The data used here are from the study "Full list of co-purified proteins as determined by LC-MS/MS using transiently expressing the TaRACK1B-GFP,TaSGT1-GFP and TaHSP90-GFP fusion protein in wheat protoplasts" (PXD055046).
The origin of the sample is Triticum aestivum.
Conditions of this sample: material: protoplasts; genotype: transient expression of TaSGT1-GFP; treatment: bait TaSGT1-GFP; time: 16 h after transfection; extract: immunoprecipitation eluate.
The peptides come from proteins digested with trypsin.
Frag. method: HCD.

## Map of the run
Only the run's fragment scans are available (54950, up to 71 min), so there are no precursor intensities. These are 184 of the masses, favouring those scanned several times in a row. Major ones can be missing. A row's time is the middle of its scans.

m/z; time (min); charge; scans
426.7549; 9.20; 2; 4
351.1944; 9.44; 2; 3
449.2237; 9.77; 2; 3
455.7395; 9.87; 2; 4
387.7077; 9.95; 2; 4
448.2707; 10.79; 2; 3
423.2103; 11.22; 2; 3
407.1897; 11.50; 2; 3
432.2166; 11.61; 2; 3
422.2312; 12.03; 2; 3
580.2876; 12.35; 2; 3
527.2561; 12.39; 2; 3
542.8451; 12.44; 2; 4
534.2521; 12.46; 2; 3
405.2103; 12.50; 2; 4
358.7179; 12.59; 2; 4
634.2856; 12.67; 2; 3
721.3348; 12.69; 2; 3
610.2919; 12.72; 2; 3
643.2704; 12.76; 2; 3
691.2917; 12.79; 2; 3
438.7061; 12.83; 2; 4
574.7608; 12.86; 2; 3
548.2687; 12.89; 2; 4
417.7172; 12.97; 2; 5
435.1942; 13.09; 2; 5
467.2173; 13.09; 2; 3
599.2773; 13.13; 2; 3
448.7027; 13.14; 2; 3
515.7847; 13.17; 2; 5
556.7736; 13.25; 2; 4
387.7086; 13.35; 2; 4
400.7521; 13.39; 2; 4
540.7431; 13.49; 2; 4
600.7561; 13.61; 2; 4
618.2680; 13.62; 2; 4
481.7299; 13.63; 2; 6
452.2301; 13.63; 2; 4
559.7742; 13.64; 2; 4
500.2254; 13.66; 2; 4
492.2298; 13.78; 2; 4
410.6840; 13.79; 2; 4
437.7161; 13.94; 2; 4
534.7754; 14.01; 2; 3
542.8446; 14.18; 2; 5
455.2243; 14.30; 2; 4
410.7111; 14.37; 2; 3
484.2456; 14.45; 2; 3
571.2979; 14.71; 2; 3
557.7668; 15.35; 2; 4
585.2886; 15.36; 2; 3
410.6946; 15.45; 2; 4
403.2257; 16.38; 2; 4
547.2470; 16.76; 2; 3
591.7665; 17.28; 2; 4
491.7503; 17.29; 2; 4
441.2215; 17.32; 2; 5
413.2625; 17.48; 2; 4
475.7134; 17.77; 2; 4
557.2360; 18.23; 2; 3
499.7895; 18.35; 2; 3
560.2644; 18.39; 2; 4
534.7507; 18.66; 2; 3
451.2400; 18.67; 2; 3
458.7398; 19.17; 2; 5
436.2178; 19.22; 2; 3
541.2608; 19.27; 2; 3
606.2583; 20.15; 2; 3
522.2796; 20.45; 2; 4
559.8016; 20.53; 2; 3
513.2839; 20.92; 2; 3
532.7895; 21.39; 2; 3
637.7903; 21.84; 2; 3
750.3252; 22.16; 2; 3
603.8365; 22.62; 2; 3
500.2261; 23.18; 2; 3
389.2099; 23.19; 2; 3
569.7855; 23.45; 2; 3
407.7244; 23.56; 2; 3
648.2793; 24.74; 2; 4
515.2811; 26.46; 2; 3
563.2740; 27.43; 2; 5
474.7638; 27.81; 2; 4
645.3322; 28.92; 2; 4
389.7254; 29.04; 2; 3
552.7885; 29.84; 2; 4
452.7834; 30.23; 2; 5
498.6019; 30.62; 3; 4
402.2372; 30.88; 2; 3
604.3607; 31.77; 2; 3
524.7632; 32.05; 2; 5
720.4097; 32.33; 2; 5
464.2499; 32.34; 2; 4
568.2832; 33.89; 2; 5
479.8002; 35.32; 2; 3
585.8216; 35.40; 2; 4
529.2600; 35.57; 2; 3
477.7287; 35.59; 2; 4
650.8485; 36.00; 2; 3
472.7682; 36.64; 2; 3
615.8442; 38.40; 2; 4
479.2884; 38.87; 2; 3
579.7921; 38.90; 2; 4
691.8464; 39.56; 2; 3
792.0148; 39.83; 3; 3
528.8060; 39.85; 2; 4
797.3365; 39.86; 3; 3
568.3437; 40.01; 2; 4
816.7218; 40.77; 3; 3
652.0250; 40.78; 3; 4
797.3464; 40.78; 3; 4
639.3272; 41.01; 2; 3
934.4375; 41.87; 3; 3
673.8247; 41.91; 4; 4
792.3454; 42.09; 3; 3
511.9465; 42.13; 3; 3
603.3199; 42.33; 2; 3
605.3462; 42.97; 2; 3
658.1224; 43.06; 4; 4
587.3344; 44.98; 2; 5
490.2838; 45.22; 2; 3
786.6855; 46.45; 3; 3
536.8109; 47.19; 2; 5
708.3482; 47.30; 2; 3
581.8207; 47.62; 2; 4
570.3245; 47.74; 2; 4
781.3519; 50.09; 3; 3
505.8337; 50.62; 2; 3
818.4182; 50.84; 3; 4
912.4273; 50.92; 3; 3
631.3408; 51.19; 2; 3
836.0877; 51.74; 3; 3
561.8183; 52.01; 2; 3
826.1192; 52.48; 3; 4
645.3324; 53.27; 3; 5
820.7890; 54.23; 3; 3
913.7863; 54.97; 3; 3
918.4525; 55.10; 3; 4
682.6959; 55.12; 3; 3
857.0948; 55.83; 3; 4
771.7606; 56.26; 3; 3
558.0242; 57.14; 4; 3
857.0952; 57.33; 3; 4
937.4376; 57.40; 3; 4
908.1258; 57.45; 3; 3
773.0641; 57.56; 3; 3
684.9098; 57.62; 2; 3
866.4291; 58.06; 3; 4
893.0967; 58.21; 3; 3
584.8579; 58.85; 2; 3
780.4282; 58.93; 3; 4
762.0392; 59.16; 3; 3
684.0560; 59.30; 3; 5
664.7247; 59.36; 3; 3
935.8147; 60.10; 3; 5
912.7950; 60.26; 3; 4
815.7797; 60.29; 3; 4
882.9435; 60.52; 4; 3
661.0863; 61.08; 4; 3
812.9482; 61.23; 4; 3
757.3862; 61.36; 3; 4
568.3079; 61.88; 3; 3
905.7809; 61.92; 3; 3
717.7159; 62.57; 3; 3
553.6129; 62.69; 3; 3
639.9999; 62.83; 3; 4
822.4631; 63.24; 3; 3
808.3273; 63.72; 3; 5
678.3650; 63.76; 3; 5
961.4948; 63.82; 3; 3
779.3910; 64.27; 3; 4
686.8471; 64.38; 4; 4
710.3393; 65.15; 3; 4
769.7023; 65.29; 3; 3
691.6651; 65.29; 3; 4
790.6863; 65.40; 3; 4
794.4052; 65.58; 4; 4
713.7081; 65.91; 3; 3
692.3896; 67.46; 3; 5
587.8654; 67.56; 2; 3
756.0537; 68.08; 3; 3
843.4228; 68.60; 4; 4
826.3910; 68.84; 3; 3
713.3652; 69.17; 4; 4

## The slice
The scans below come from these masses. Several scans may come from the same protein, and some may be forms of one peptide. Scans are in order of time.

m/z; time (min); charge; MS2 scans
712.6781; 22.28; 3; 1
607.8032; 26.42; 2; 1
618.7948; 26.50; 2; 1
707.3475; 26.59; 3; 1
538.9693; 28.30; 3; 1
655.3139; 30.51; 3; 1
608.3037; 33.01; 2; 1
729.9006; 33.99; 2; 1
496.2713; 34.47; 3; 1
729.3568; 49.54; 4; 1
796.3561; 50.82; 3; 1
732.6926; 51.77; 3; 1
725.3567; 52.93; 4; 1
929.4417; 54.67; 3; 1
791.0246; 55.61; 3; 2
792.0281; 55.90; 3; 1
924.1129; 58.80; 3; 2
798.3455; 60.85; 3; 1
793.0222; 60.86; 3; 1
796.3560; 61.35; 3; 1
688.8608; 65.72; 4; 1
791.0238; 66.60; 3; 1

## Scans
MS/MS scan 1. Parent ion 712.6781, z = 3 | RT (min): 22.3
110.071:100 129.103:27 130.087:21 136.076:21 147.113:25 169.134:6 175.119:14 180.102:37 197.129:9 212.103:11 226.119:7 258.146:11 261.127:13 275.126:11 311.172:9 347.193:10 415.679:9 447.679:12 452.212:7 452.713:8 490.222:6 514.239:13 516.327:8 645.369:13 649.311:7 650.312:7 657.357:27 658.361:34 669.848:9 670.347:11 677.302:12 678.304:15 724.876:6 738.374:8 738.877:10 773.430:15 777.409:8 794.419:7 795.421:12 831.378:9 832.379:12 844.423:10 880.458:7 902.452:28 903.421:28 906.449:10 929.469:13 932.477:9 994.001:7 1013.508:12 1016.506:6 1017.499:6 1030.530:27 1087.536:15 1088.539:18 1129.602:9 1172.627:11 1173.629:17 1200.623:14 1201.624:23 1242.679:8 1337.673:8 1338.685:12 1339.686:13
Best candidate: LM(+15.99)EYGHM(+15.99)LVQEQENVKR, probability 99%
Protein: Ribulose bisphosphate carboxylase/oxygenase activase, chloroplastic (CFC21_052579, A0A9R1G9G6)
Ions assigned: 110.071 [immonium H], 136.076 [immonium Y], 175.119 [y1], 197.129 [b2-CH4SO], 261.127 [b2], 447.679 [b7++], 516.327 [y4], 645.369 [y5], 773.430 [y6], 1013.508 [y8-NH3], 1030.530 [y8], 1129.602 [y9], 1242.679 [y10]

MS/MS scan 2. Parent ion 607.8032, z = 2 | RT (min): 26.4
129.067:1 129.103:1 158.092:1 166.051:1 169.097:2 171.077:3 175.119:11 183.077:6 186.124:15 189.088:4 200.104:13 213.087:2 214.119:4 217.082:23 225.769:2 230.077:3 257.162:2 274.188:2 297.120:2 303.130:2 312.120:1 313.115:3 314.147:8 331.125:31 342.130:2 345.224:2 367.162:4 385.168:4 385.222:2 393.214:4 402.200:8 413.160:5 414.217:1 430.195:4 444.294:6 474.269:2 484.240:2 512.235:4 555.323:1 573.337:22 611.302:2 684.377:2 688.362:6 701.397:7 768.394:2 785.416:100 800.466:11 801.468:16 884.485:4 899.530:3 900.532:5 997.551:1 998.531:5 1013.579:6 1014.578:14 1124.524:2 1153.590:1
Best candidate: TDNVPDEAVVR, probability 99%
Protein: Ribulose bisphosphate carboxylase/oxygenase activase, chloroplastic (CFC21_052579, A0A9R1G9G6)
Ions assigned: 158.092 [y1-NH3], 175.119 [y1], 186.124 [internal NV-CO], 189.088 [a2], 213.087 [internal PD], 214.119 [internal NV], 217.082 [b2], 230.077 [internal DN], 257.162 [y2-NH3], 274.188 [y2], 303.130 [a3], 313.115 [b3-H2O], 331.125 [b3], 342.130 [internal PDE], 393.214 [y7++], 402.200 [a4], 430.195 [b4], 444.294 [y4], 512.235 [internal PDEAV], 555.323 [y5-H2O], 573.337 [y5], 611.302 [internal PDEAVV], 688.362 [y6], 768.394 [y7-NH3], 785.416 [y7], 884.485 [y8], 998.531 [y9]
Looks chimeric with: AQNVVQVEAVR, 2+, precursor 606.84. Ions: 200.104 [b2], 314.147 [b3], 345.224 [y3], 474.269 [y4], 701.397 [y6], 800.466 [y7], 899.530 [y8], 1013.579 [y9]

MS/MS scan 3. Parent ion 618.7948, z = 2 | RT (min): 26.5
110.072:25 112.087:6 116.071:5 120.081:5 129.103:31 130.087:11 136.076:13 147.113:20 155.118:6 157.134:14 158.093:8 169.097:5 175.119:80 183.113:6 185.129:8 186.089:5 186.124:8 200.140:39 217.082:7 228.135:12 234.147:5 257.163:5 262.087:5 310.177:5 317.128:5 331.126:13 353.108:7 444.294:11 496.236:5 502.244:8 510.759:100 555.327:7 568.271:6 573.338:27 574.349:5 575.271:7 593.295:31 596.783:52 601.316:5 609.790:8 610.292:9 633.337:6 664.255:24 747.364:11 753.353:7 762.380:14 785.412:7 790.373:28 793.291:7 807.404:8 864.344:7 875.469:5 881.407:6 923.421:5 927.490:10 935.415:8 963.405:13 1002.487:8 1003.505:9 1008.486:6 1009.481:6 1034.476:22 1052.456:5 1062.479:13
Best candidate: no peptide assigned

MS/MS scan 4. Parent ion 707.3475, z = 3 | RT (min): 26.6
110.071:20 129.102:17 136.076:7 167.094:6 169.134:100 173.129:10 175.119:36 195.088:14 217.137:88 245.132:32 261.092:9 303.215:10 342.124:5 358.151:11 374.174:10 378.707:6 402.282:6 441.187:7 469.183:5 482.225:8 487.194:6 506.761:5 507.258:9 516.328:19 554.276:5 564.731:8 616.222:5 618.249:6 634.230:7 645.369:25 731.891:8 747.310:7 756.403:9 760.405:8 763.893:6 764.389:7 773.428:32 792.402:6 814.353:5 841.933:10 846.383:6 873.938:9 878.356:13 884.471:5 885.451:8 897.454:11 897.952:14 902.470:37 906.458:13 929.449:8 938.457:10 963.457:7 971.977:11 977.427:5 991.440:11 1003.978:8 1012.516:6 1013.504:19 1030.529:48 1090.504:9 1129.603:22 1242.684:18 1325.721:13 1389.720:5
Against scan 1, this peptide measures about 15.99 Da lighter. Shared peaks include that scan's y1, y4, y5, y6, y8, y9 and y10. Shifted by that mass: scan 1's b2 to 245.132.
Best candidate: LMEYGHM(+15.99)LVQEQENVKR, probability 99%
Protein: Ribulose bisphosphate carboxylase/oxygenase activase, chloroplastic (CFC21_052579, A0A9R1G9G6)
Ions assigned: 110.071 [immonium H], 136.076 [immonium Y], 167.094 [internal GH-CO], 175.119 [y1], 195.088 [internal GH], 217.137 [a2], 245.132 [b2], 261.092 [internal ME], 303.215 [y2], 342.124 [internal GHM(+15.99)], 358.151 [internal YGH], 374.174 [b3], 378.707 [y6-NH3++], 402.282 [y3], 487.194 [internal EYGH], 506.761 [y8-H2O++], 507.258 [y8-NH3++], 516.328 [y4], 645.369 [y5], 731.891 [y12-CH4SO++], 756.403 [y6-NH3], 760.405 [y13-CH4SO++], 763.893 [y12++], 764.389 [y12++ isotope], 773.428 [y6], 792.402 [y13++], 814.353 [b7-CH4SO], 841.933 [y14-CH4SO++], 873.938 [y14++], 878.356 [b7], 885.451 [y7-NH3], 902.470 [y7], 906.458 [y15-CH4SO++], 929.449 [y15-H2O++], 938.457 [y15++], 971.977 [y16-CH4SO++], 991.440 [b8], 1003.978 [y16++], 1012.516 [y8-H2O], 1013.504 [y8-NH3], 1030.529 [y8], 1090.504 [b9], 1129.603 [y9], 1242.684 [y10], 1325.721 [y11-CH4SO], 1389.720 [y11]

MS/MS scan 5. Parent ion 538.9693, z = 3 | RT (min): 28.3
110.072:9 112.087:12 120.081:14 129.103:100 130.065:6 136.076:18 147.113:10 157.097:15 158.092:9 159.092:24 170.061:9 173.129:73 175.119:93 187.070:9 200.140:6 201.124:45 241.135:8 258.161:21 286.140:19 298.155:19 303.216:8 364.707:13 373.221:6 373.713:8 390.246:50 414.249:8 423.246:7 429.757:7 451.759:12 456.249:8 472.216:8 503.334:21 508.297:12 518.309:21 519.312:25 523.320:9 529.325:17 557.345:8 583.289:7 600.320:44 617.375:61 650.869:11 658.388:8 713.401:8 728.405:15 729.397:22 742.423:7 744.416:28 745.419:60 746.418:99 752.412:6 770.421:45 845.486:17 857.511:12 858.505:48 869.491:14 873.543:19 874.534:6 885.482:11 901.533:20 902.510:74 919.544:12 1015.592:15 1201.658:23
Best candidate: KWVGEIGVENISKR, probability 99%
Protein: Ribulose bisphosphate carboxylase/oxygenase activase, chloroplastic (CFC21_052579, A0A9R1G9G6)
Ions assigned: 112.087 [immonium R-NH3], 129.103 [internal VG-CO], 157.097 [internal VG], 158.092 [b2++], 159.092 [immonium W], 173.129 [internal IS-CO], 175.119 [y1], 187.070 [internal GE], 201.124 [internal IS], 286.140 [internal VGE], 298.155 [b2-NH3], 303.216 [y2], 364.707 [y6-H2O++], 373.221 [y3-NH3], 373.713 [y6++], 390.246 [y3], 414.249 [b3], 423.246 [y7++], 451.759 [y8++], 456.249 [internal VENI], 503.334 [y4], 508.297 [y9++], 583.289 [b5-NH3], 600.320 [b5], 617.375 [y5], 650.869 [y12++], 713.401 [b6], 728.405 [y6-H2O], 729.397 [y6-NH3], 742.423 [a7], 746.418 [y6], 752.412 [b7-H2O], 770.421 [b7], 845.486 [y7], 869.491 [b8], 885.482 [y8-NH3], 902.510 [y8], 1015.592 [y9], 1201.658 [y11]

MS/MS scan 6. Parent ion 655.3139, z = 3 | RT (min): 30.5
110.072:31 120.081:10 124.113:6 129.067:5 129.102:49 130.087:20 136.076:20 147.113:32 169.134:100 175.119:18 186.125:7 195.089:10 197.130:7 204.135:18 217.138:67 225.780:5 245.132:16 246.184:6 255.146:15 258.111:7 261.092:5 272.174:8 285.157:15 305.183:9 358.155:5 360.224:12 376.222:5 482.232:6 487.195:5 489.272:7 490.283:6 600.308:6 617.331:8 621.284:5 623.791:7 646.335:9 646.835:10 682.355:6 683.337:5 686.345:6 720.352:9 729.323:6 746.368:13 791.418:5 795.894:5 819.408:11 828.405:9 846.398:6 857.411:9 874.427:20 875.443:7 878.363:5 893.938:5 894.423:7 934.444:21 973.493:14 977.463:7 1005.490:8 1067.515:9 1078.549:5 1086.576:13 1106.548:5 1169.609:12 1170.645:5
Compared with scan 4, the neutral mass is about 156.10 Da lighter. Shared peaks include scan 4's b2 and b7. Shifted by that mass: scan 4's y2 to 147.113 (y1 here), y3 to 246.184 (y2 here), y4 to 360.224 (y3 here), y5 to 489.272 (y4 here), y6 to 617.331 (y5 here).
Best candidate: LMEYGHM(+15.99)LVQEQENVK, probability 99%
Protein: Ribulose bisphosphate carboxylase/oxygenase activase, chloroplastic (CFC21_052579, A0A9R1G9G6)
Ions assigned: 110.072 [immonium H], 129.102 [y1-H2O], 130.087 [y1-NH3], 136.076 [immonium Y], 147.113 [y1], 217.138 [a2], 245.132 [b2], 246.184 [y2], 360.224 [y3], 487.195 [internal EYGH], 489.272 [y4], 600.308 [y5-NH3], 617.331 [y5], 729.323 [b12-H2O++], 746.368 [y6], 795.894 [y13++], 857.411 [y7-NH3], 874.427 [y7], 878.363 [b7], 973.493 [y8], 1086.576 [y9]

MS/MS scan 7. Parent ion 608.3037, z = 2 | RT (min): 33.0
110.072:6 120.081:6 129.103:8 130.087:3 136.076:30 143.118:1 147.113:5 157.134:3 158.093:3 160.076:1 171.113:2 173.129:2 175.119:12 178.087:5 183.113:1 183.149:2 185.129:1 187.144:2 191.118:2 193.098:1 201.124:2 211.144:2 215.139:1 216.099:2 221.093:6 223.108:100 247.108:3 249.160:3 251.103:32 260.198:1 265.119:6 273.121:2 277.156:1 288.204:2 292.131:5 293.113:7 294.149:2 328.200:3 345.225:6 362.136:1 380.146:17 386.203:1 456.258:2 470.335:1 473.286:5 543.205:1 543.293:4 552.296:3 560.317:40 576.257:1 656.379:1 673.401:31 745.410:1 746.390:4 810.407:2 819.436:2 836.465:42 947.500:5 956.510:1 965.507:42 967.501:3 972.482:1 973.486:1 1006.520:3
Best candidate: SYEYISQGLR, probability 50% or SYEYLSQGLR, probability 50%
Protein: Ribulose bisphosphate carboxylase/oxygenase activase, chloroplastic (CFC21_052579, A0A9R1G9G6)
Ions assigned for the leading candidate: 136.076 [immonium Y], 143.118 [internal GL-CO], 158.093 [y1-NH3], 171.113 [internal GL], 173.129 [internal IS-CO], 175.119 [y1], 183.113 [internal IS-H2O], 201.124 [internal IS], 216.099 [internal SQ], 223.108 [a2], 249.160 [internal YI-CO], 251.103 [b2], 265.119 [internal YE-CO], 273.121 [internal SQG], 277.156 [internal YI], 288.204 [y2], 293.113 [internal YE], 328.200 [y3-NH3], 345.225 [y3], 362.136 [b3-H2O], 380.146 [b3], 386.203 [internal ISQG], 456.258 [y4-NH3], 473.286 [y4], 543.205 [b4], 543.293 [y5-NH3], 560.317 [y5], 656.379 [y6-NH3], 673.401 [y6], 819.436 [y7-NH3], 836.465 [y7], 947.500 [y8-H2O], 965.507 [y8]

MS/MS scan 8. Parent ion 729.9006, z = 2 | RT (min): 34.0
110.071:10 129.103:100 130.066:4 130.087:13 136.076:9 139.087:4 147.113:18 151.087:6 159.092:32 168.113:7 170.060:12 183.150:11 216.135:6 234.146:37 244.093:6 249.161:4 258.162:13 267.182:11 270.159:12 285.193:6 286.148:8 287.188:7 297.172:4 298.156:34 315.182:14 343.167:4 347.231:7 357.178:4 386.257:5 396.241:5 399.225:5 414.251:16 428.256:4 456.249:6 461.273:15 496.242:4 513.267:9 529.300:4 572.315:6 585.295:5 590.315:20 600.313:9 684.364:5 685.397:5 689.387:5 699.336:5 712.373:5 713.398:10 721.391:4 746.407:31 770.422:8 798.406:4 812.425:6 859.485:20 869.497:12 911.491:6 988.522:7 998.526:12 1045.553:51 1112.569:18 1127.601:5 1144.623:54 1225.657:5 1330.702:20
Relative to scan 5, this peptide measures about 156.10 Da lighter. The peaks in common include that scan's b3, b5, b6, b7 and b8. Shifted by that mass: that scan's y2 to 147.113 (y1 here), y3 to 234.146 (y2 here), y4 to 347.231 (y3 here), y5 to 461.273 (y4 here), y6 to 590.315 (y5 here).
Best candidate: KWVGEIGVENISK, probability 99%
Protein: Ribulose bisphosphate carboxylase/oxygenase activase, chloroplastic (CFC21_052579, A0A9R1G9G6)
Ions assigned: 129.103 [y1-H2O], 130.087 [y1-NH3], 147.113 [y1], 159.092 [immonium W], 216.135 [y2-H2O], 234.146 [y2], 244.093 [internal EN], 287.188 [a2], 297.172 [b2-H2O], 298.156 [b2-NH3], 315.182 [b2], 347.231 [y3], 357.178 [internal ENI], 386.257 [a3], 396.241 [b3-H2O], 399.225 [internal VGEI], 414.251 [b3], 456.249 [internal VENI], 461.273 [y4], 590.315 [y5], 600.313 [b5], 689.387 [y6], 713.398 [b6], 721.391 [p-NH3++], 746.407 [y7], 770.422 [b7], 859.485 [y8], 869.497 [b8], 988.522 [y9], 998.526 [b9], 1045.553 [y10], 1112.569 [b10], 1127.601 [y11-NH3], 1144.623 [y11], 1225.657 [b11], 1330.702 [y12]

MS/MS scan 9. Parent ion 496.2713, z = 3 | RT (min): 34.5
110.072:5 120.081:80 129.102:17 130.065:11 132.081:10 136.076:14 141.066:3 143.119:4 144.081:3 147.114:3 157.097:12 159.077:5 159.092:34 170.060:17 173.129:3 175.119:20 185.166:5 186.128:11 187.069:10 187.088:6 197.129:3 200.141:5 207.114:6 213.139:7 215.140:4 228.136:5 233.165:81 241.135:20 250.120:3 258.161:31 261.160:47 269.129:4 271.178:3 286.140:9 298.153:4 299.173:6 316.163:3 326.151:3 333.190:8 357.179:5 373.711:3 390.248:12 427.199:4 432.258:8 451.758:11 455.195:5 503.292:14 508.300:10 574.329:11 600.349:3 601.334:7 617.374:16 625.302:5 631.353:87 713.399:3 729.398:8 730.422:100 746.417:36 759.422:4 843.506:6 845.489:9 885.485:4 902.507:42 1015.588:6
Compared with scan 5, this peptide measures about 128.09 Da lighter. Recurring here: that scan's y5, y6, y6++, y7, y8, y8++, y9 and y9++.
Best candidate: WVGEIGVENISKR, probability 99%
Protein: Ribulose bisphosphate carboxylase/oxygenase activase, chloroplastic (CFC21_052579, A0A9R1G9G6)
Ions assigned: 159.092 [immonium W], 175.119 [y1], 258.161 [a2], 286.140 [internal VGE], 357.179 [internal ENI], 373.711 [y6++], 390.248 [y3], 451.758 [y8++], 508.300 [y9++], 600.349 [y5-NH3], 601.334 [y11++], 617.374 [y5], 729.398 [y6-NH3], 746.417 [y6], 845.489 [y7], 885.485 [y8-NH3], 902.507 [y8], 1015.588 [y9]
Looks chimeric with: FLVGAAVGTR, 2+, precursor 495.79. Ions: 261.160 [b2], 333.190 [y3], 432.258 [y4], 503.292 [y5], 574.329 [y6], 631.353 [y7], 730.422 [y8], 843.506 [y9]

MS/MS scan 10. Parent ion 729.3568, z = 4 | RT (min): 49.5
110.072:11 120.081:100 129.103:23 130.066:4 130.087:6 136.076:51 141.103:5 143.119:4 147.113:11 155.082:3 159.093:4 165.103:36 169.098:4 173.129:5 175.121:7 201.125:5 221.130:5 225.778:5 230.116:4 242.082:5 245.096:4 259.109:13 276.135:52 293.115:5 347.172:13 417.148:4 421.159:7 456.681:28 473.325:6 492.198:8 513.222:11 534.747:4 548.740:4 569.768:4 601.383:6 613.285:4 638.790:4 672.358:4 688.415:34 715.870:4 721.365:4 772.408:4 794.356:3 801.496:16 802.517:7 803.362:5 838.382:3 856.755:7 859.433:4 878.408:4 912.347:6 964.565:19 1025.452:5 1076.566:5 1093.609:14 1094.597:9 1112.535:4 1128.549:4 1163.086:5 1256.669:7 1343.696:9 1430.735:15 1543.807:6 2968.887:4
Best candidate: FQAPM(+15.99)GDGTHEAILSSYEYISQGLRK, probability 90% or FQAP(+15.99)MGDGTHEAILSSYEYISQGLRK, probability 5%
Protein: Ribulose bisphosphate carboxylase/oxygenase activase, chloroplastic (CFC21_052579, A0A9R1G9G6)
Ions assigned for the leading candidate: 110.072 [immonium H], 120.081 [immonium F], 129.103 [y1-H2O], 130.087 [y1-NH3], 136.076 [immonium Y], 141.103 [internal AP-CO], 147.113 [y1], 169.098 [internal AP], 173.129 [internal LS-CO], 201.125 [internal LS], 245.096 [internal PM(+15.99)], 259.109 [b2-NH3], 276.135 [b2], 293.115 [internal YE], 347.172 [b3], 417.148 [internal PM(+15.99)GD], 473.325 [y4], 601.383 [y5], 672.358 [y11++], 688.415 [y6], 715.870 [y12++], 772.408 [y13++], 801.496 [y7], 856.755 [y23+++], 964.565 [y8], 1076.566 [y19++], 1093.609 [y9], 1256.669 [y10], 1343.696 [y11], 1430.735 [y12], 1543.807 [y13]

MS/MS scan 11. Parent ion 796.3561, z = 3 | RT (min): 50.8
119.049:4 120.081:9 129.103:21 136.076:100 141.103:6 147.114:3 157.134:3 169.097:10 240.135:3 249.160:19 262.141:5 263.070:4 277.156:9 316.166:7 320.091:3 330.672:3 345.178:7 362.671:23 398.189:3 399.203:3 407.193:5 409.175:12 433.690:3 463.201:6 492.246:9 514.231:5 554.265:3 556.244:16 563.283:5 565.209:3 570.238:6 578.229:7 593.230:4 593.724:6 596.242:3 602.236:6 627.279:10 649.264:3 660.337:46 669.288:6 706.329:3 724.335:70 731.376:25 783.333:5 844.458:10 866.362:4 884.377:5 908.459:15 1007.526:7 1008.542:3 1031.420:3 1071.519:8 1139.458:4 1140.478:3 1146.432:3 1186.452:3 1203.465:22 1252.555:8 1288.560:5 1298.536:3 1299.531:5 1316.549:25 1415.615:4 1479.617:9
Best candidate: KYDFDNTM(+15.99)DGLYIAPAFM(+15.99)DK, probability 99%
Protein: Ribulose bisphosphate carboxylase/oxygenase activase, chloroplastic (CFC21_052579, A0A9R1G9G6)
Ions assigned: 120.081 [immonium F], 129.103 [y1-H2O], 136.076 [immonium Y], 141.103 [internal AP-CO], 147.114 [y1], 169.097 [internal AP], 240.135 [internal APA], 249.160 [internal LY-CO], 262.141 [y2], 263.070 [internal M(+15.99)D], 277.156 [internal LY], 316.166 [internal PAF], 320.091 [internal M(+15.99)DG], 330.672 [y6-CH4SO++], 345.178 [y3-CH4SO], 362.671 [y6++], 398.189 [y7++], 407.193 [b3], 409.175 [y3], 433.690 [b7-H2O++], 463.201 [internal PAFM(+15.99)], 492.246 [y4-CH4SO], 554.265 [b4], 556.244 [y4], 563.283 [y5-CH4SO], 565.209 [b9-NH3++], 578.229 [internal PAFM(+15.99)D], 593.230 [b10-H2O++], 593.724 [b10-NH3++], 602.236 [b10++], 627.279 [y5], 660.337 [y6-CH4SO], 669.288 [b5], 706.329 [y6-H2O], 724.335 [y6], 731.376 [y7-CH4SO], 783.333 [b6], 844.458 [y8-CH4SO], 866.362 [b7-H2O], 884.377 [b7], 908.459 [y8], 1007.526 [y9-CH4SO], 1031.420 [b8], 1071.519 [y9], 1146.432 [b9], 1203.465 [b10], 1252.555 [b11-CH4SO], 1288.560 [a11], 1298.536 [b11-H2O], 1299.531 [b11-NH3], 1316.549 [b11], 1415.615 [b12-CH4SO], 1479.617 [b12]

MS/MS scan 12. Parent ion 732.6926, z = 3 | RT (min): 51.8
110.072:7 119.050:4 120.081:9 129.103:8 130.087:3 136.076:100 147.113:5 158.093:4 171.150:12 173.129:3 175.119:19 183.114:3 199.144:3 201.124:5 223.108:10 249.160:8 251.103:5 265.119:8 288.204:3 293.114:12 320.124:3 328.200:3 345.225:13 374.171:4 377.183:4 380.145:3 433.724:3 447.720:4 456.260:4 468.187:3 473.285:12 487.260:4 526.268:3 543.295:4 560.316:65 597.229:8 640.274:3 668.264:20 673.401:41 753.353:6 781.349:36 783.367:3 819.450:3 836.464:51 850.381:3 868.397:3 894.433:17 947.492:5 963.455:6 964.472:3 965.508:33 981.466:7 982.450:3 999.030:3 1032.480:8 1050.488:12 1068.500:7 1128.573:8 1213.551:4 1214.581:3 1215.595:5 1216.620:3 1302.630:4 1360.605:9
Best candidate: GDGTHEAILSSYEYISQGLR, probability 99%
Protein: Ribulose bisphosphate carboxylase/oxygenase activase, chloroplastic (CFC21_052579, A0A9R1G9G6)
Ions assigned: 110.072 [immonium H], 136.076 [immonium Y], 158.093 [y1-NH3], 173.129 [internal LS-CO], 175.119 [y1], 183.114 [internal LS-H2O], 201.124 [internal LS], 223.108 [internal SY-CO], 251.103 [internal SY], 265.119 [internal YE-CO], 288.204 [y2], 293.114 [internal YE], 328.200 [y3-NH3], 345.225 [y3], 380.145 [internal SYE], 447.720 [b9++], 456.260 [y4-NH3], 468.187 [b5], 473.285 [y4], 543.295 [y5-NH3], 560.316 [y5], 597.229 [b6], 640.274 [a7], 668.264 [b7], 673.401 [y6], 753.353 [a8], 781.349 [b8], 836.464 [y7], 894.433 [b9], 947.492 [y8-H2O], 963.455 [b10-H2O], 965.508 [y8], 981.466 [b10], 1050.488 [b11-H2O], 1068.500 [b11], 1128.573 [y9], 1213.551 [b12-H2O], 1215.595 [y10], 1302.630 [y11], 1360.605 [b13]

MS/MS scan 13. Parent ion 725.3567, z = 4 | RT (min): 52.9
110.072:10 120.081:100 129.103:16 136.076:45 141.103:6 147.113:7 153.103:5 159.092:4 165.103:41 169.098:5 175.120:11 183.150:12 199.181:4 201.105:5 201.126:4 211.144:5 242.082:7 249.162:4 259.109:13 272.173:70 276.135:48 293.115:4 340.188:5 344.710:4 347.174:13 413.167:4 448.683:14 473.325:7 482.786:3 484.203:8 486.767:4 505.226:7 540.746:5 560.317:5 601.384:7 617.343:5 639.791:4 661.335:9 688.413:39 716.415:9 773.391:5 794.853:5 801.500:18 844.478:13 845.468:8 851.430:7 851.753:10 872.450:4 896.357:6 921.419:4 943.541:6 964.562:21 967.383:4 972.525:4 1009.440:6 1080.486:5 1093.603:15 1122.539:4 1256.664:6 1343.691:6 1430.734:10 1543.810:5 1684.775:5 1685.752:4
Against scan 10, this peptide measures about 16.00 Da lighter. Recurring here: scan 10's y6, y7, y8, y9, y10, y11, y12 and y13. Shifted by that mass, divided by the ion's charge: that scan's y23+++ to 851.430.
Best candidate: FQAPMGDGTHEAILSSYEYISQGLRK, probability 99%
Protein: Ribulose bisphosphate carboxylase/oxygenase activase, chloroplastic (CFC21_052579, A0A9R1G9G6)
Ions assigned: 110.072 [immonium H], 120.081 [immonium F], 129.103 [y1-H2O], 136.076 [immonium Y], 141.103 [internal AP-CO], 147.113 [y1], 169.098 [internal AP], 201.126 [internal LS], 259.109 [b2-NH3], 276.135 [b2], 293.115 [internal YE], 344.710 [y6++], 347.174 [b3], 473.325 [y4], 482.786 [y8++], 601.384 [y5], 688.413 [y6], 801.500 [y7], 851.430 [y23+++], 964.562 [y8], 1093.603 [y9], 1256.664 [y10], 1343.691 [y11], 1430.734 [y12], 1543.810 [y13]

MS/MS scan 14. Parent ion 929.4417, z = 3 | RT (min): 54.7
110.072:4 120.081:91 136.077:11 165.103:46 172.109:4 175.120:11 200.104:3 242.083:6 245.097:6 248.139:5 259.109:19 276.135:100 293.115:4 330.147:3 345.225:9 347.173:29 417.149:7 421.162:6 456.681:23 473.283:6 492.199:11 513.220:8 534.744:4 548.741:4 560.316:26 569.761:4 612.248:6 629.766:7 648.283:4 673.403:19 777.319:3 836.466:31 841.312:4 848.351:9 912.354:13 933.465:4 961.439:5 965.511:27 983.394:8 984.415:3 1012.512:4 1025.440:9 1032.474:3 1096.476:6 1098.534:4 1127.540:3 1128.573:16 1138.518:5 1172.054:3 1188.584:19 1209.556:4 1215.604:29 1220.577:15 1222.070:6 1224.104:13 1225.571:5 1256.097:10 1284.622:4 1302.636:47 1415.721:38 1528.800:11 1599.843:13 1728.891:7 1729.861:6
Relative to scan 10, this peptide measures about 128.09 Da lighter. The peaks in common include scan 10's b2 and b3. Moved by the same mass: scan 10's y4 to 345.225 (y3 here), y5 to 473.283 (y4 here), y6 to 560.316 (y5 here), y7 to 673.403 (y6 here), y8 to 836.466 (y7 here).
Best candidate: FQAPM(+15.99)GDGTHEAILSSYEYISQGLR, probability 98%
Protein: Ribulose bisphosphate carboxylase/oxygenase activase, chloroplastic (CFC21_052579, A0A9R1G9G6)
Ions assigned: 110.072 [immonium H], 120.081 [immonium F], 136.077 [immonium Y], 172.109 [internal QA-CO], 175.120 [y1], 200.104 [internal QA], 245.097 [internal PM(+15.99)], 248.139 [a2], 259.109 [b2-NH3], 276.135 [b2], 293.115 [internal YE], 330.147 [b3-NH3], 345.225 [y3], 347.173 [b3], 473.283 [y4], 560.316 [y5], 629.766 [b12++], 648.283 [b6], 673.403 [y6], 836.466 [y7], 965.511 [y8], 1012.512 [y18++], 1098.534 [y20++], 1128.573 [y9], 1172.054 [y21++], 1188.584 [y22-CH4SO++], 1215.604 [y10], 1220.577 [y22++], 1224.104 [y23-CH4SO++], 1256.097 [y23++], 1284.622 [y11-H2O], 1302.636 [y11], 1415.721 [y12], 1528.800 [y13], 1599.843 [y14], 1728.891 [y15]

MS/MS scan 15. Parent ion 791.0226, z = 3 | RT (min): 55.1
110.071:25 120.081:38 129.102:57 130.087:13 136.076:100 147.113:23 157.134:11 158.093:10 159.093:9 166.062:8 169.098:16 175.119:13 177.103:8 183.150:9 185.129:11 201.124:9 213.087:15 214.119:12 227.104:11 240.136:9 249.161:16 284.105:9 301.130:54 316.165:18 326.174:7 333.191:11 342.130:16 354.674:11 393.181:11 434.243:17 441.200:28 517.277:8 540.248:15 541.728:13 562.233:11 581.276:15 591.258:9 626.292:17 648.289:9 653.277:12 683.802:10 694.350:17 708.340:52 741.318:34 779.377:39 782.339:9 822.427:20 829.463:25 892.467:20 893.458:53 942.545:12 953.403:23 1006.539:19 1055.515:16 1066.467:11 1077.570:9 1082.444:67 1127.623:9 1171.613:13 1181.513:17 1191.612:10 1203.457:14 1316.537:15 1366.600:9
Compared with scan 11, this peptide measures about 16.00 Da lighter. The peaks in common include scan 11's b10, b11 and y1. Moved by the same mass, divided by the ion's charge: scan 11's y3 to 393.181, y4 to 540.248, y6 to 708.340, y6++ to 354.674, y8 to 892.467.
Best candidate: KYDFDNTM(+15.99)DGLYIAPAFMDK, probability 90%
Protein: Ribulose bisphosphate carboxylase/oxygenase activase, chloroplastic (CFC21_052579, A0A9R1G9G6)
Ions assigned: 120.081 [immonium F], 129.102 [y1-H2O], 130.087 [y1-NH3], 136.076 [immonium Y], 147.113 [y1], 240.136 [internal APA], 316.165 [internal PAF], 354.674 [y6++], 393.181 [y3], 540.248 [y4], 562.233 [internal PAFMD], 708.340 [y6], 779.377 [y7], 892.467 [y8], 1055.515 [y9], 1203.457 [b10], 1316.537 [b11]
Looks chimeric with: YHPEVDPDEVNALAQLM(+15.99)TWK, 3+, precursor 791.38. Ions: 301.130 [b2], 333.191 [y2], 434.243 [y3], 581.276 [y4], 626.292 [b5], 741.318 [b6], 893.458 [y7], 953.403 [b8], 1006.539 [y8], 1082.444 [b9], 1181.513 [b10], 1366.600 [b12]

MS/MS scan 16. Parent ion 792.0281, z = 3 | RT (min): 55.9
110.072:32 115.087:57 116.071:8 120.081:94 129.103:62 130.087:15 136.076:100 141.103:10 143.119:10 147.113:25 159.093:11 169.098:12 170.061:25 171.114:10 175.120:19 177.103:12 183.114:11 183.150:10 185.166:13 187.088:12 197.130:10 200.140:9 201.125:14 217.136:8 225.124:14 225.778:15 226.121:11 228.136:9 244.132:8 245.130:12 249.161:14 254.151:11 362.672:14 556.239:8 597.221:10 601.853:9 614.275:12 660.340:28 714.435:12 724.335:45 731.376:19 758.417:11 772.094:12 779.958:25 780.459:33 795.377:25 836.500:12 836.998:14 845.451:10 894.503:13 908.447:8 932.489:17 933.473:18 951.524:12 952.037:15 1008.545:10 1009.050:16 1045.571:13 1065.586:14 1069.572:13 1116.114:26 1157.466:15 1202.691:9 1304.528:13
Best candidate: KYDFDNTMDGLYIAPAFM(+15.99)DK at M+3, probability 80%
Protein: Ribulose bisphosphate carboxylase/oxygenase activase, chloroplastic (CFC21_052579, A0A9R1G9G6), if the peptide is right
Ions assigned: 120.081 [immonium F], 129.103 [y1-H2O], 130.087 [y1-NH3], 136.076 [immonium Y], 147.113 [y1], 244.132 [y2-H2O], 362.672 [y6++], 556.239 [y4], 660.340 [y6-CH4SO], 724.335 [y6], 731.376 [y7-CH4SO], 795.377 [y7], 908.447 [y8]

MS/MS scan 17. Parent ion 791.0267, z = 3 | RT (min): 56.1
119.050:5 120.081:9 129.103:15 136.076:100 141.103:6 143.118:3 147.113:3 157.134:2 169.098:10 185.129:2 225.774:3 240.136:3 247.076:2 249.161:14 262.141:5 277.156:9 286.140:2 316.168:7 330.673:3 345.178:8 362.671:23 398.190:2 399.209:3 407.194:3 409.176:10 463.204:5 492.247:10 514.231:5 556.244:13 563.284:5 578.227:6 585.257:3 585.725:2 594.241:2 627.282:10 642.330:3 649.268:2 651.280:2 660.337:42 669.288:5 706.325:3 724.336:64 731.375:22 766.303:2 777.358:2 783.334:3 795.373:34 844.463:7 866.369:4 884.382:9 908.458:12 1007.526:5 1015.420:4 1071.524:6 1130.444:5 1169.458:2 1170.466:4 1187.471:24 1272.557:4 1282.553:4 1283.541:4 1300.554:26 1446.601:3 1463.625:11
Against scan 11, this peptide measures about 15.99 Da lighter. Recurring here: that scan's y3, y4, y5, y6, y6++, y7++, y8 and y9. Moved by the same mass, divided by the ion's charge: scan 11's b8 to 1015.420, b9 to 1130.444, b10 to 1187.471, b10++ to 594.241, b11 to 1300.554.
Best candidate: KYDFDNTMDGLYIAPAFM(+15.99)DK, probability 99%
Protein: Ribulose bisphosphate carboxylase/oxygenase activase, chloroplastic (CFC21_052579, A0A9R1G9G6)
Ions assigned: 120.081 [immonium F], 129.103 [y1-H2O], 136.076 [immonium Y], 141.103 [internal AP-CO], 147.113 [y1], 157.134 [internal IA-CO], 169.098 [internal AP], 185.129 [internal IA], 240.136 [internal APA], 247.076 [internal MD], 249.161 [internal LY-CO], 262.141 [y2], 277.156 [internal LY], 286.140 [internal DGL], 316.168 [internal PAF], 330.673 [y6-CH4SO++], 345.178 [y3-CH4SO], 362.671 [y6++], 398.190 [y7++], 407.194 [b3], 409.176 [y3], 463.204 [internal PAFM(+15.99)], 492.247 [y4-CH4SO], 556.244 [y4], 563.284 [y5-CH4SO], 578.227 [internal PAFM(+15.99)D], 585.725 [b10-NH3++], 594.241 [b10++], 627.282 [y5], 651.280 [b5-H2O], 660.337 [y6-CH4SO], 669.288 [b5], 706.325 [y6-H2O], 724.336 [y6], 731.375 [y7-CH4SO], 766.303 [b6-NH3], 777.358 [y7-H2O], 783.334 [b6], 795.373 [y7], 844.463 [y8-CH4SO], 866.369 [b7-H2O], 884.382 [b7], 908.458 [y8], 1007.526 [y9-CH4SO], 1015.420 [b8], 1071.524 [y9], 1130.444 [b9], 1169.458 [b10-H2O], 1187.471 [b10], 1272.557 [a11], 1282.553 [b11-H2O], 1283.541 [b11-NH3], 1300.554 [b11], 1446.601 [b12-NH3], 1463.625 [b12]

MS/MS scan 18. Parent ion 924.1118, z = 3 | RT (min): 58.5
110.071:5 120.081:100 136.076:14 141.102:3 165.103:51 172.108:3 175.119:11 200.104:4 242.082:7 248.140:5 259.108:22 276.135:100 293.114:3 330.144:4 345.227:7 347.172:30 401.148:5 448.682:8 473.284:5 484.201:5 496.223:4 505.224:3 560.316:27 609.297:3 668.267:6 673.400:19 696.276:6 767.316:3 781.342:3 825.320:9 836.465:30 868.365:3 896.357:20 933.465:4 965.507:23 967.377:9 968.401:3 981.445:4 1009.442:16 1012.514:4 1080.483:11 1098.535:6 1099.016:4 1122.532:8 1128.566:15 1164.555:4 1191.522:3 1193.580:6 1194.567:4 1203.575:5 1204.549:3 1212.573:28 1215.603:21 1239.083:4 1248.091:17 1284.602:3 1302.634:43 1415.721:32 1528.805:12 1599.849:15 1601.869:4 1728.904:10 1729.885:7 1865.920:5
Compared with scan 14, the neutral mass is about 15.99 Da lighter. Shared peaks include that scan's y9, y10, y11, y12, y13, y14, y18++ and y20++. Shifted by that mass, divided by the ion's charge: that scan's y22++ to 1212.573, y23++ to 1248.091.
Best candidate: FQAPMGDGTHEAILSSYEYISQGLR, probability 99%
Protein: Ribulose bisphosphate carboxylase/oxygenase activase, chloroplastic (CFC21_052579, A0A9R1G9G6)
Ions assigned: 110.071 [immonium H], 120.081 [immonium F], 136.076 [immonium Y], 172.108 [internal QA-CO], 175.119 [y1], 200.104 [internal QA], 248.140 [a2], 259.108 [b2-NH3], 276.135 [b2], 293.114 [internal YE], 330.144 [b3-NH3], 345.227 [y3], 347.172 [b3], 401.148 [internal PMGD], 473.284 [y4], 560.316 [y5], 673.400 [y6], 836.465 [y7], 965.507 [y8], 1012.514 [y18++], 1098.535 [y20++], 1128.566 [y9], 1203.575 [y22-H2O++], 1204.549 [b22-H2O++], 1212.573 [y22++], 1215.603 [y10], 1248.091 [y23++], 1302.634 [y11], 1415.721 [y12], 1528.805 [y13], 1599.849 [y14]

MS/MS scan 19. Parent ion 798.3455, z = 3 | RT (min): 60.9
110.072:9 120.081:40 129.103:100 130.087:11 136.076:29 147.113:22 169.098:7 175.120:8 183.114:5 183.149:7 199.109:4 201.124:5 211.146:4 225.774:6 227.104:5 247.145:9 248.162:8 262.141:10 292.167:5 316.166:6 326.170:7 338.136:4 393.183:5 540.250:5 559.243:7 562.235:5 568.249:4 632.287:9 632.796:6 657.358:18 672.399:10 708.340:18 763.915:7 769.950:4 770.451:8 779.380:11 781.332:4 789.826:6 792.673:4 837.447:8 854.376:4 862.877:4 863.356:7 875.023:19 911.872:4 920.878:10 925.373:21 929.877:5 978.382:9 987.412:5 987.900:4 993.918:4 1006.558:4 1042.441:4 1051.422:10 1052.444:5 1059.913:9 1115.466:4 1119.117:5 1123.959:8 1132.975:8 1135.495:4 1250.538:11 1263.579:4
Best candidate: none found

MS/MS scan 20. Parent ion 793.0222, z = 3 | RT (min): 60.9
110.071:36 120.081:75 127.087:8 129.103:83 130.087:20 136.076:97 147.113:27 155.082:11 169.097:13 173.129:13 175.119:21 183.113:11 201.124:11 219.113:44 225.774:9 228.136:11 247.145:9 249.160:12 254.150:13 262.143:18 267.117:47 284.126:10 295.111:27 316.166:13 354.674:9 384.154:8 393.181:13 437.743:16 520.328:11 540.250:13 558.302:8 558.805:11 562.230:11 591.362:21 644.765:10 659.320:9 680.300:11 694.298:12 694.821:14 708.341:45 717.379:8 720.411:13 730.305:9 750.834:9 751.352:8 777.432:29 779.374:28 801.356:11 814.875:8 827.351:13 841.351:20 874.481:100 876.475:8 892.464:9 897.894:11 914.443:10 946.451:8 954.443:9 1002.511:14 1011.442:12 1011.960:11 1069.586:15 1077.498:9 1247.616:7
Best candidate: no confident match

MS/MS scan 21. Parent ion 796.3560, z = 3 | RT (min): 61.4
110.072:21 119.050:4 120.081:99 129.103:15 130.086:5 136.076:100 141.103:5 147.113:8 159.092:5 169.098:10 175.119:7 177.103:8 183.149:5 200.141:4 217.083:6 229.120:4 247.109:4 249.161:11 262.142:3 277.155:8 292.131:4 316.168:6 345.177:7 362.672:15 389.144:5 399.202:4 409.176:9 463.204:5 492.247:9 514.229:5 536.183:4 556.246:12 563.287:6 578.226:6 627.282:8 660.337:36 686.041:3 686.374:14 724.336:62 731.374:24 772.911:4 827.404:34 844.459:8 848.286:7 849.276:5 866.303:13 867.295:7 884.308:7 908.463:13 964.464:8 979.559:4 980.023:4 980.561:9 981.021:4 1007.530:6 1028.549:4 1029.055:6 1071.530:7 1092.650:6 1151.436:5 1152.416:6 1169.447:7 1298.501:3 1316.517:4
Best candidate: QYNM(+15.99)DNTLDGFYIAPSFMDK at M+1, probability 75% or KYDFDNTM(+15.99)DGLYIAPAFM(+15.99)DK, probability 10%
Ions assigned for the leading candidate: 120.081 [immonium F], 129.103 [y1-H2O], 130.086 [y1-NH3], 136.076 [immonium Y], 141.103 [internal AP-CO], 147.113 [y1], 169.098 [internal AP], 229.120 [internal LD], 249.161 [internal YI-CO], 262.142 [y2], 277.155 [internal YI], 292.131 [b2], 362.672 [y6++], 389.144 [b3-NH3], 463.204 [internal PSFM], 536.183 [b4-NH3], 627.282 [y5], 724.336 [y6], 866.303 [b7-NH3], 908.463 [y8], 1071.530 [y9], 1151.436 [b10-NH3], 1298.501 [b11-NH3]

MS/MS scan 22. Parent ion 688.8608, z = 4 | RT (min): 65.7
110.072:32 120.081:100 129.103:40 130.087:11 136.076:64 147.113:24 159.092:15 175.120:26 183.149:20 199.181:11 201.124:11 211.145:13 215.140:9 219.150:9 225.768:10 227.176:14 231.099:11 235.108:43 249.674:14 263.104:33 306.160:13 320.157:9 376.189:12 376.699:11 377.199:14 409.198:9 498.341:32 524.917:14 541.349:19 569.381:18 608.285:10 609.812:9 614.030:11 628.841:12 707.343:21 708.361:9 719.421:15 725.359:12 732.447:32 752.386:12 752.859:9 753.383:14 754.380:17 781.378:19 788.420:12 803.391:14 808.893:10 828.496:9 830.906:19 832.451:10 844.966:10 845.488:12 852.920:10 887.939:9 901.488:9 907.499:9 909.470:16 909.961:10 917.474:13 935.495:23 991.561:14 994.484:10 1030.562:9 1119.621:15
Best candidate: EENPRVPIIVTGNDFSTLYAPLIR with a potassium ion in place of a proton (+37.956 Da) (unlocalised), probability 40%
Protein: Ribulose bisphosphate carboxylase/oxygenase activase, chloroplastic (CFC21_052579, A0A9R1G9G6), if the peptide is right
Ions assigned: 120.081 [immonium F], 136.076 [immonium Y], 175.120 [y1], 183.149 [internal PI-CO], 199.181 [internal II-CO], 201.124 [internal VT], 211.145 [internal PI], 215.140 [internal TL], 227.176 [internal II], 231.099 [a2], 235.108 [internal FS], 249.674 [y4++], 498.341 [y4], 569.381 [y5], 608.285 [b5-H2O], 707.343 [b6-H2O], 725.359 [b6], 732.447 [y6], 752.859 [y13++], 803.391 [y14++], 828.496 [y7-NH3], 852.920 [y15++], 907.499 [a8], 909.470 [y16++], 917.474 [b8-H2O], 935.495 [b8], 1030.562 [b9-H2O]

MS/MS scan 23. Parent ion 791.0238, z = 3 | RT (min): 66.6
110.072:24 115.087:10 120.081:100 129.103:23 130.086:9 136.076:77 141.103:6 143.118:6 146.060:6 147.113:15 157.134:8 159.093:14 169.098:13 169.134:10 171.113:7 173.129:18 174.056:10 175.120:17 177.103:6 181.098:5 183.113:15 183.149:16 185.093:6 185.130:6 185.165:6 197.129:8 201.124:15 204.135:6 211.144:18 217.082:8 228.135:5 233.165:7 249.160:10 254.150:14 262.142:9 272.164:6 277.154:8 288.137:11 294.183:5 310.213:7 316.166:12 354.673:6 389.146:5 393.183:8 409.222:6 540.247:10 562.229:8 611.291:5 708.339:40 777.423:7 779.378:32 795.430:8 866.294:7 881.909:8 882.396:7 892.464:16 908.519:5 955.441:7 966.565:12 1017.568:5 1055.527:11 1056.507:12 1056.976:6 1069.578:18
The same precursor as scan 15, but 11 min later. The peaks in common include scan 15's y1, y3, y4, y6, y6++, y7, y8 and y9.
Best candidate: KYDFDNTM(+15.99)DGLYIAPAFMDK, probability 70% or QYNM(+15.99)DNTLDGFYIAPAFMDK at M+1, probability 20%
Protein: Ribulose bisphosphate carboxylase/oxygenase activase, chloroplastic (CFC21_052579, A0A9R1G9G6), if the peptide is right
Ions assigned for the leading candidate: 120.081 [immonium F], 129.103 [y1-H2O], 130.086 [y1-NH3], 136.076 [immonium Y], 141.103 [internal AP-CO], 143.118 [internal GL-CO], 147.113 [y1], 157.134 [internal IA-CO], 169.098 [internal AP], 171.113 [internal GL], 185.130 [internal IA], 249.160 [internal LY-CO], 262.142 [y2], 277.154 [internal LY], 316.166 [internal PAF], 354.673 [y6++], 393.183 [y3], 540.247 [y4], 611.291 [y5], 708.339 [y6], 779.378 [y7], 892.464 [y8], 1055.527 [y9]

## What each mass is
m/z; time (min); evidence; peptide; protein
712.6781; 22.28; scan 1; LM(+15.99)EYGHM(+15.99)LVQEQENVKR; Ribulose bisphosphate carboxylase/oxygenase activase, chloroplastic (A0A9R1G9G6)
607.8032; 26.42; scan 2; TDNVPDEAVVR; Ribulose bisphosphate carboxylase/oxygenase activase, chloroplastic (A0A9R1G9G6)
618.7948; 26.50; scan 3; not assigned; -
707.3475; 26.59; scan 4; LMEYGHM(+15.99)LVQEQENVKR; Ribulose bisphosphate carboxylase/oxygenase activase, chloroplastic (A0A9R1G9G6)
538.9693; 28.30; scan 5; KWVGEIGVENISKR; Ribulose bisphosphate carboxylase/oxygenase activase, chloroplastic (A0A9R1G9G6)
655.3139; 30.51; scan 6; LMEYGHM(+15.99)LVQEQENVK; Ribulose bisphosphate carboxylase/oxygenase activase, chloroplastic (A0A9R1G9G6)
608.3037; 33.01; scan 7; SYEYISQGLR (I or L uncertain); Ribulose bisphosphate carboxylase/oxygenase activase, chloroplastic (A0A9R1G9G6)
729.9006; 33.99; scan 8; KWVGEIGVENISK; Ribulose bisphosphate carboxylase/oxygenase activase, chloroplastic (A0A9R1G9G6)
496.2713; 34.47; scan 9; WVGEIGVENISKR; Ribulose bisphosphate carboxylase/oxygenase activase, chloroplastic (A0A9R1G9G6)
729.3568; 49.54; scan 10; FQAPM(+15.99)GDGTHEAILSSYEYISQGLRK (site uncertain); Ribulose bisphosphate carboxylase/oxygenase activase, chloroplastic (A0A9R1G9G6)
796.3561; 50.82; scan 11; KYDFDNTM(+15.99)DGLYIAPAFM(+15.99)DK; Ribulose bisphosphate carboxylase/oxygenase activase, chloroplastic (A0A9R1G9G6)
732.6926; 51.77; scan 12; GDGTHEAILSSYEYISQGLR; Ribulose bisphosphate carboxylase/oxygenase activase, chloroplastic (A0A9R1G9G6)
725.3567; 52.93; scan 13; FQAPMGDGTHEAILSSYEYISQGLRK; Ribulose bisphosphate carboxylase/oxygenase activase, chloroplastic (A0A9R1G9G6)
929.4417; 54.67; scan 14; FQAPM(+15.99)GDGTHEAILSSYEYISQGLR; Ribulose bisphosphate carboxylase/oxygenase activase, chloroplastic (A0A9R1G9G6)
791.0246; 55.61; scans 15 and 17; KYDFDNTMDGLYIAPAFM(+15.99)DK; Ribulose bisphosphate carboxylase/oxygenase activase, chloroplastic (A0A9R1G9G6)
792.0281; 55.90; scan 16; KYDFDNTMDGLYIAPAFM(+15.99)DK at M+3 (uncertain); Ribulose bisphosphate carboxylase/oxygenase activase, chloroplastic (A0A9R1G9G6), if the peptide is right
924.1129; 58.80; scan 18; FQAPMGDGTHEAILSSYEYISQGLR; Ribulose bisphosphate carboxylase/oxygenase activase, chloroplastic (A0A9R1G9G6)
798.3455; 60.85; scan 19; not assigned; -
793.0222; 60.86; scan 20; not assigned; -
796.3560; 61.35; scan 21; QYNM(+15.99)DNTLDGFYIAPSFMDK at M+1 (uncertain); -
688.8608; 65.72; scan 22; EENPRVPIIVTGNDFSTLYAPLIR with a potassium ion in place of a proton (+37.956 Da); the site is not settled (only a guess); Ribulose bisphosphate carboxylase/oxygenase activase, chloroplastic (A0A9R1G9G6), if the peptide is right
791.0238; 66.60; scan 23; KYDFDNTM(+15.99)DGLYIAPAFMDK (uncertain); Ribulose bisphosphate carboxylase/oxygenase activase, chloroplastic (A0A9R1G9G6), if the peptide is right

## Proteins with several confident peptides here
- Scans 1, 2, 4, 5, 6, 7, 8, 9, 10, 11, 12, 13, 14, 15, 17 and 18: 11 peptides of Ribulose bisphosphate carboxylase/oxygenase activase, chloroplastic (CFC21_052579, A0A9R1G9G6). These scans cover residues 90-134, 316-326, 353-366 and 387-403 of its 432 residues. Scans 16, 22 and 23 may belong here too.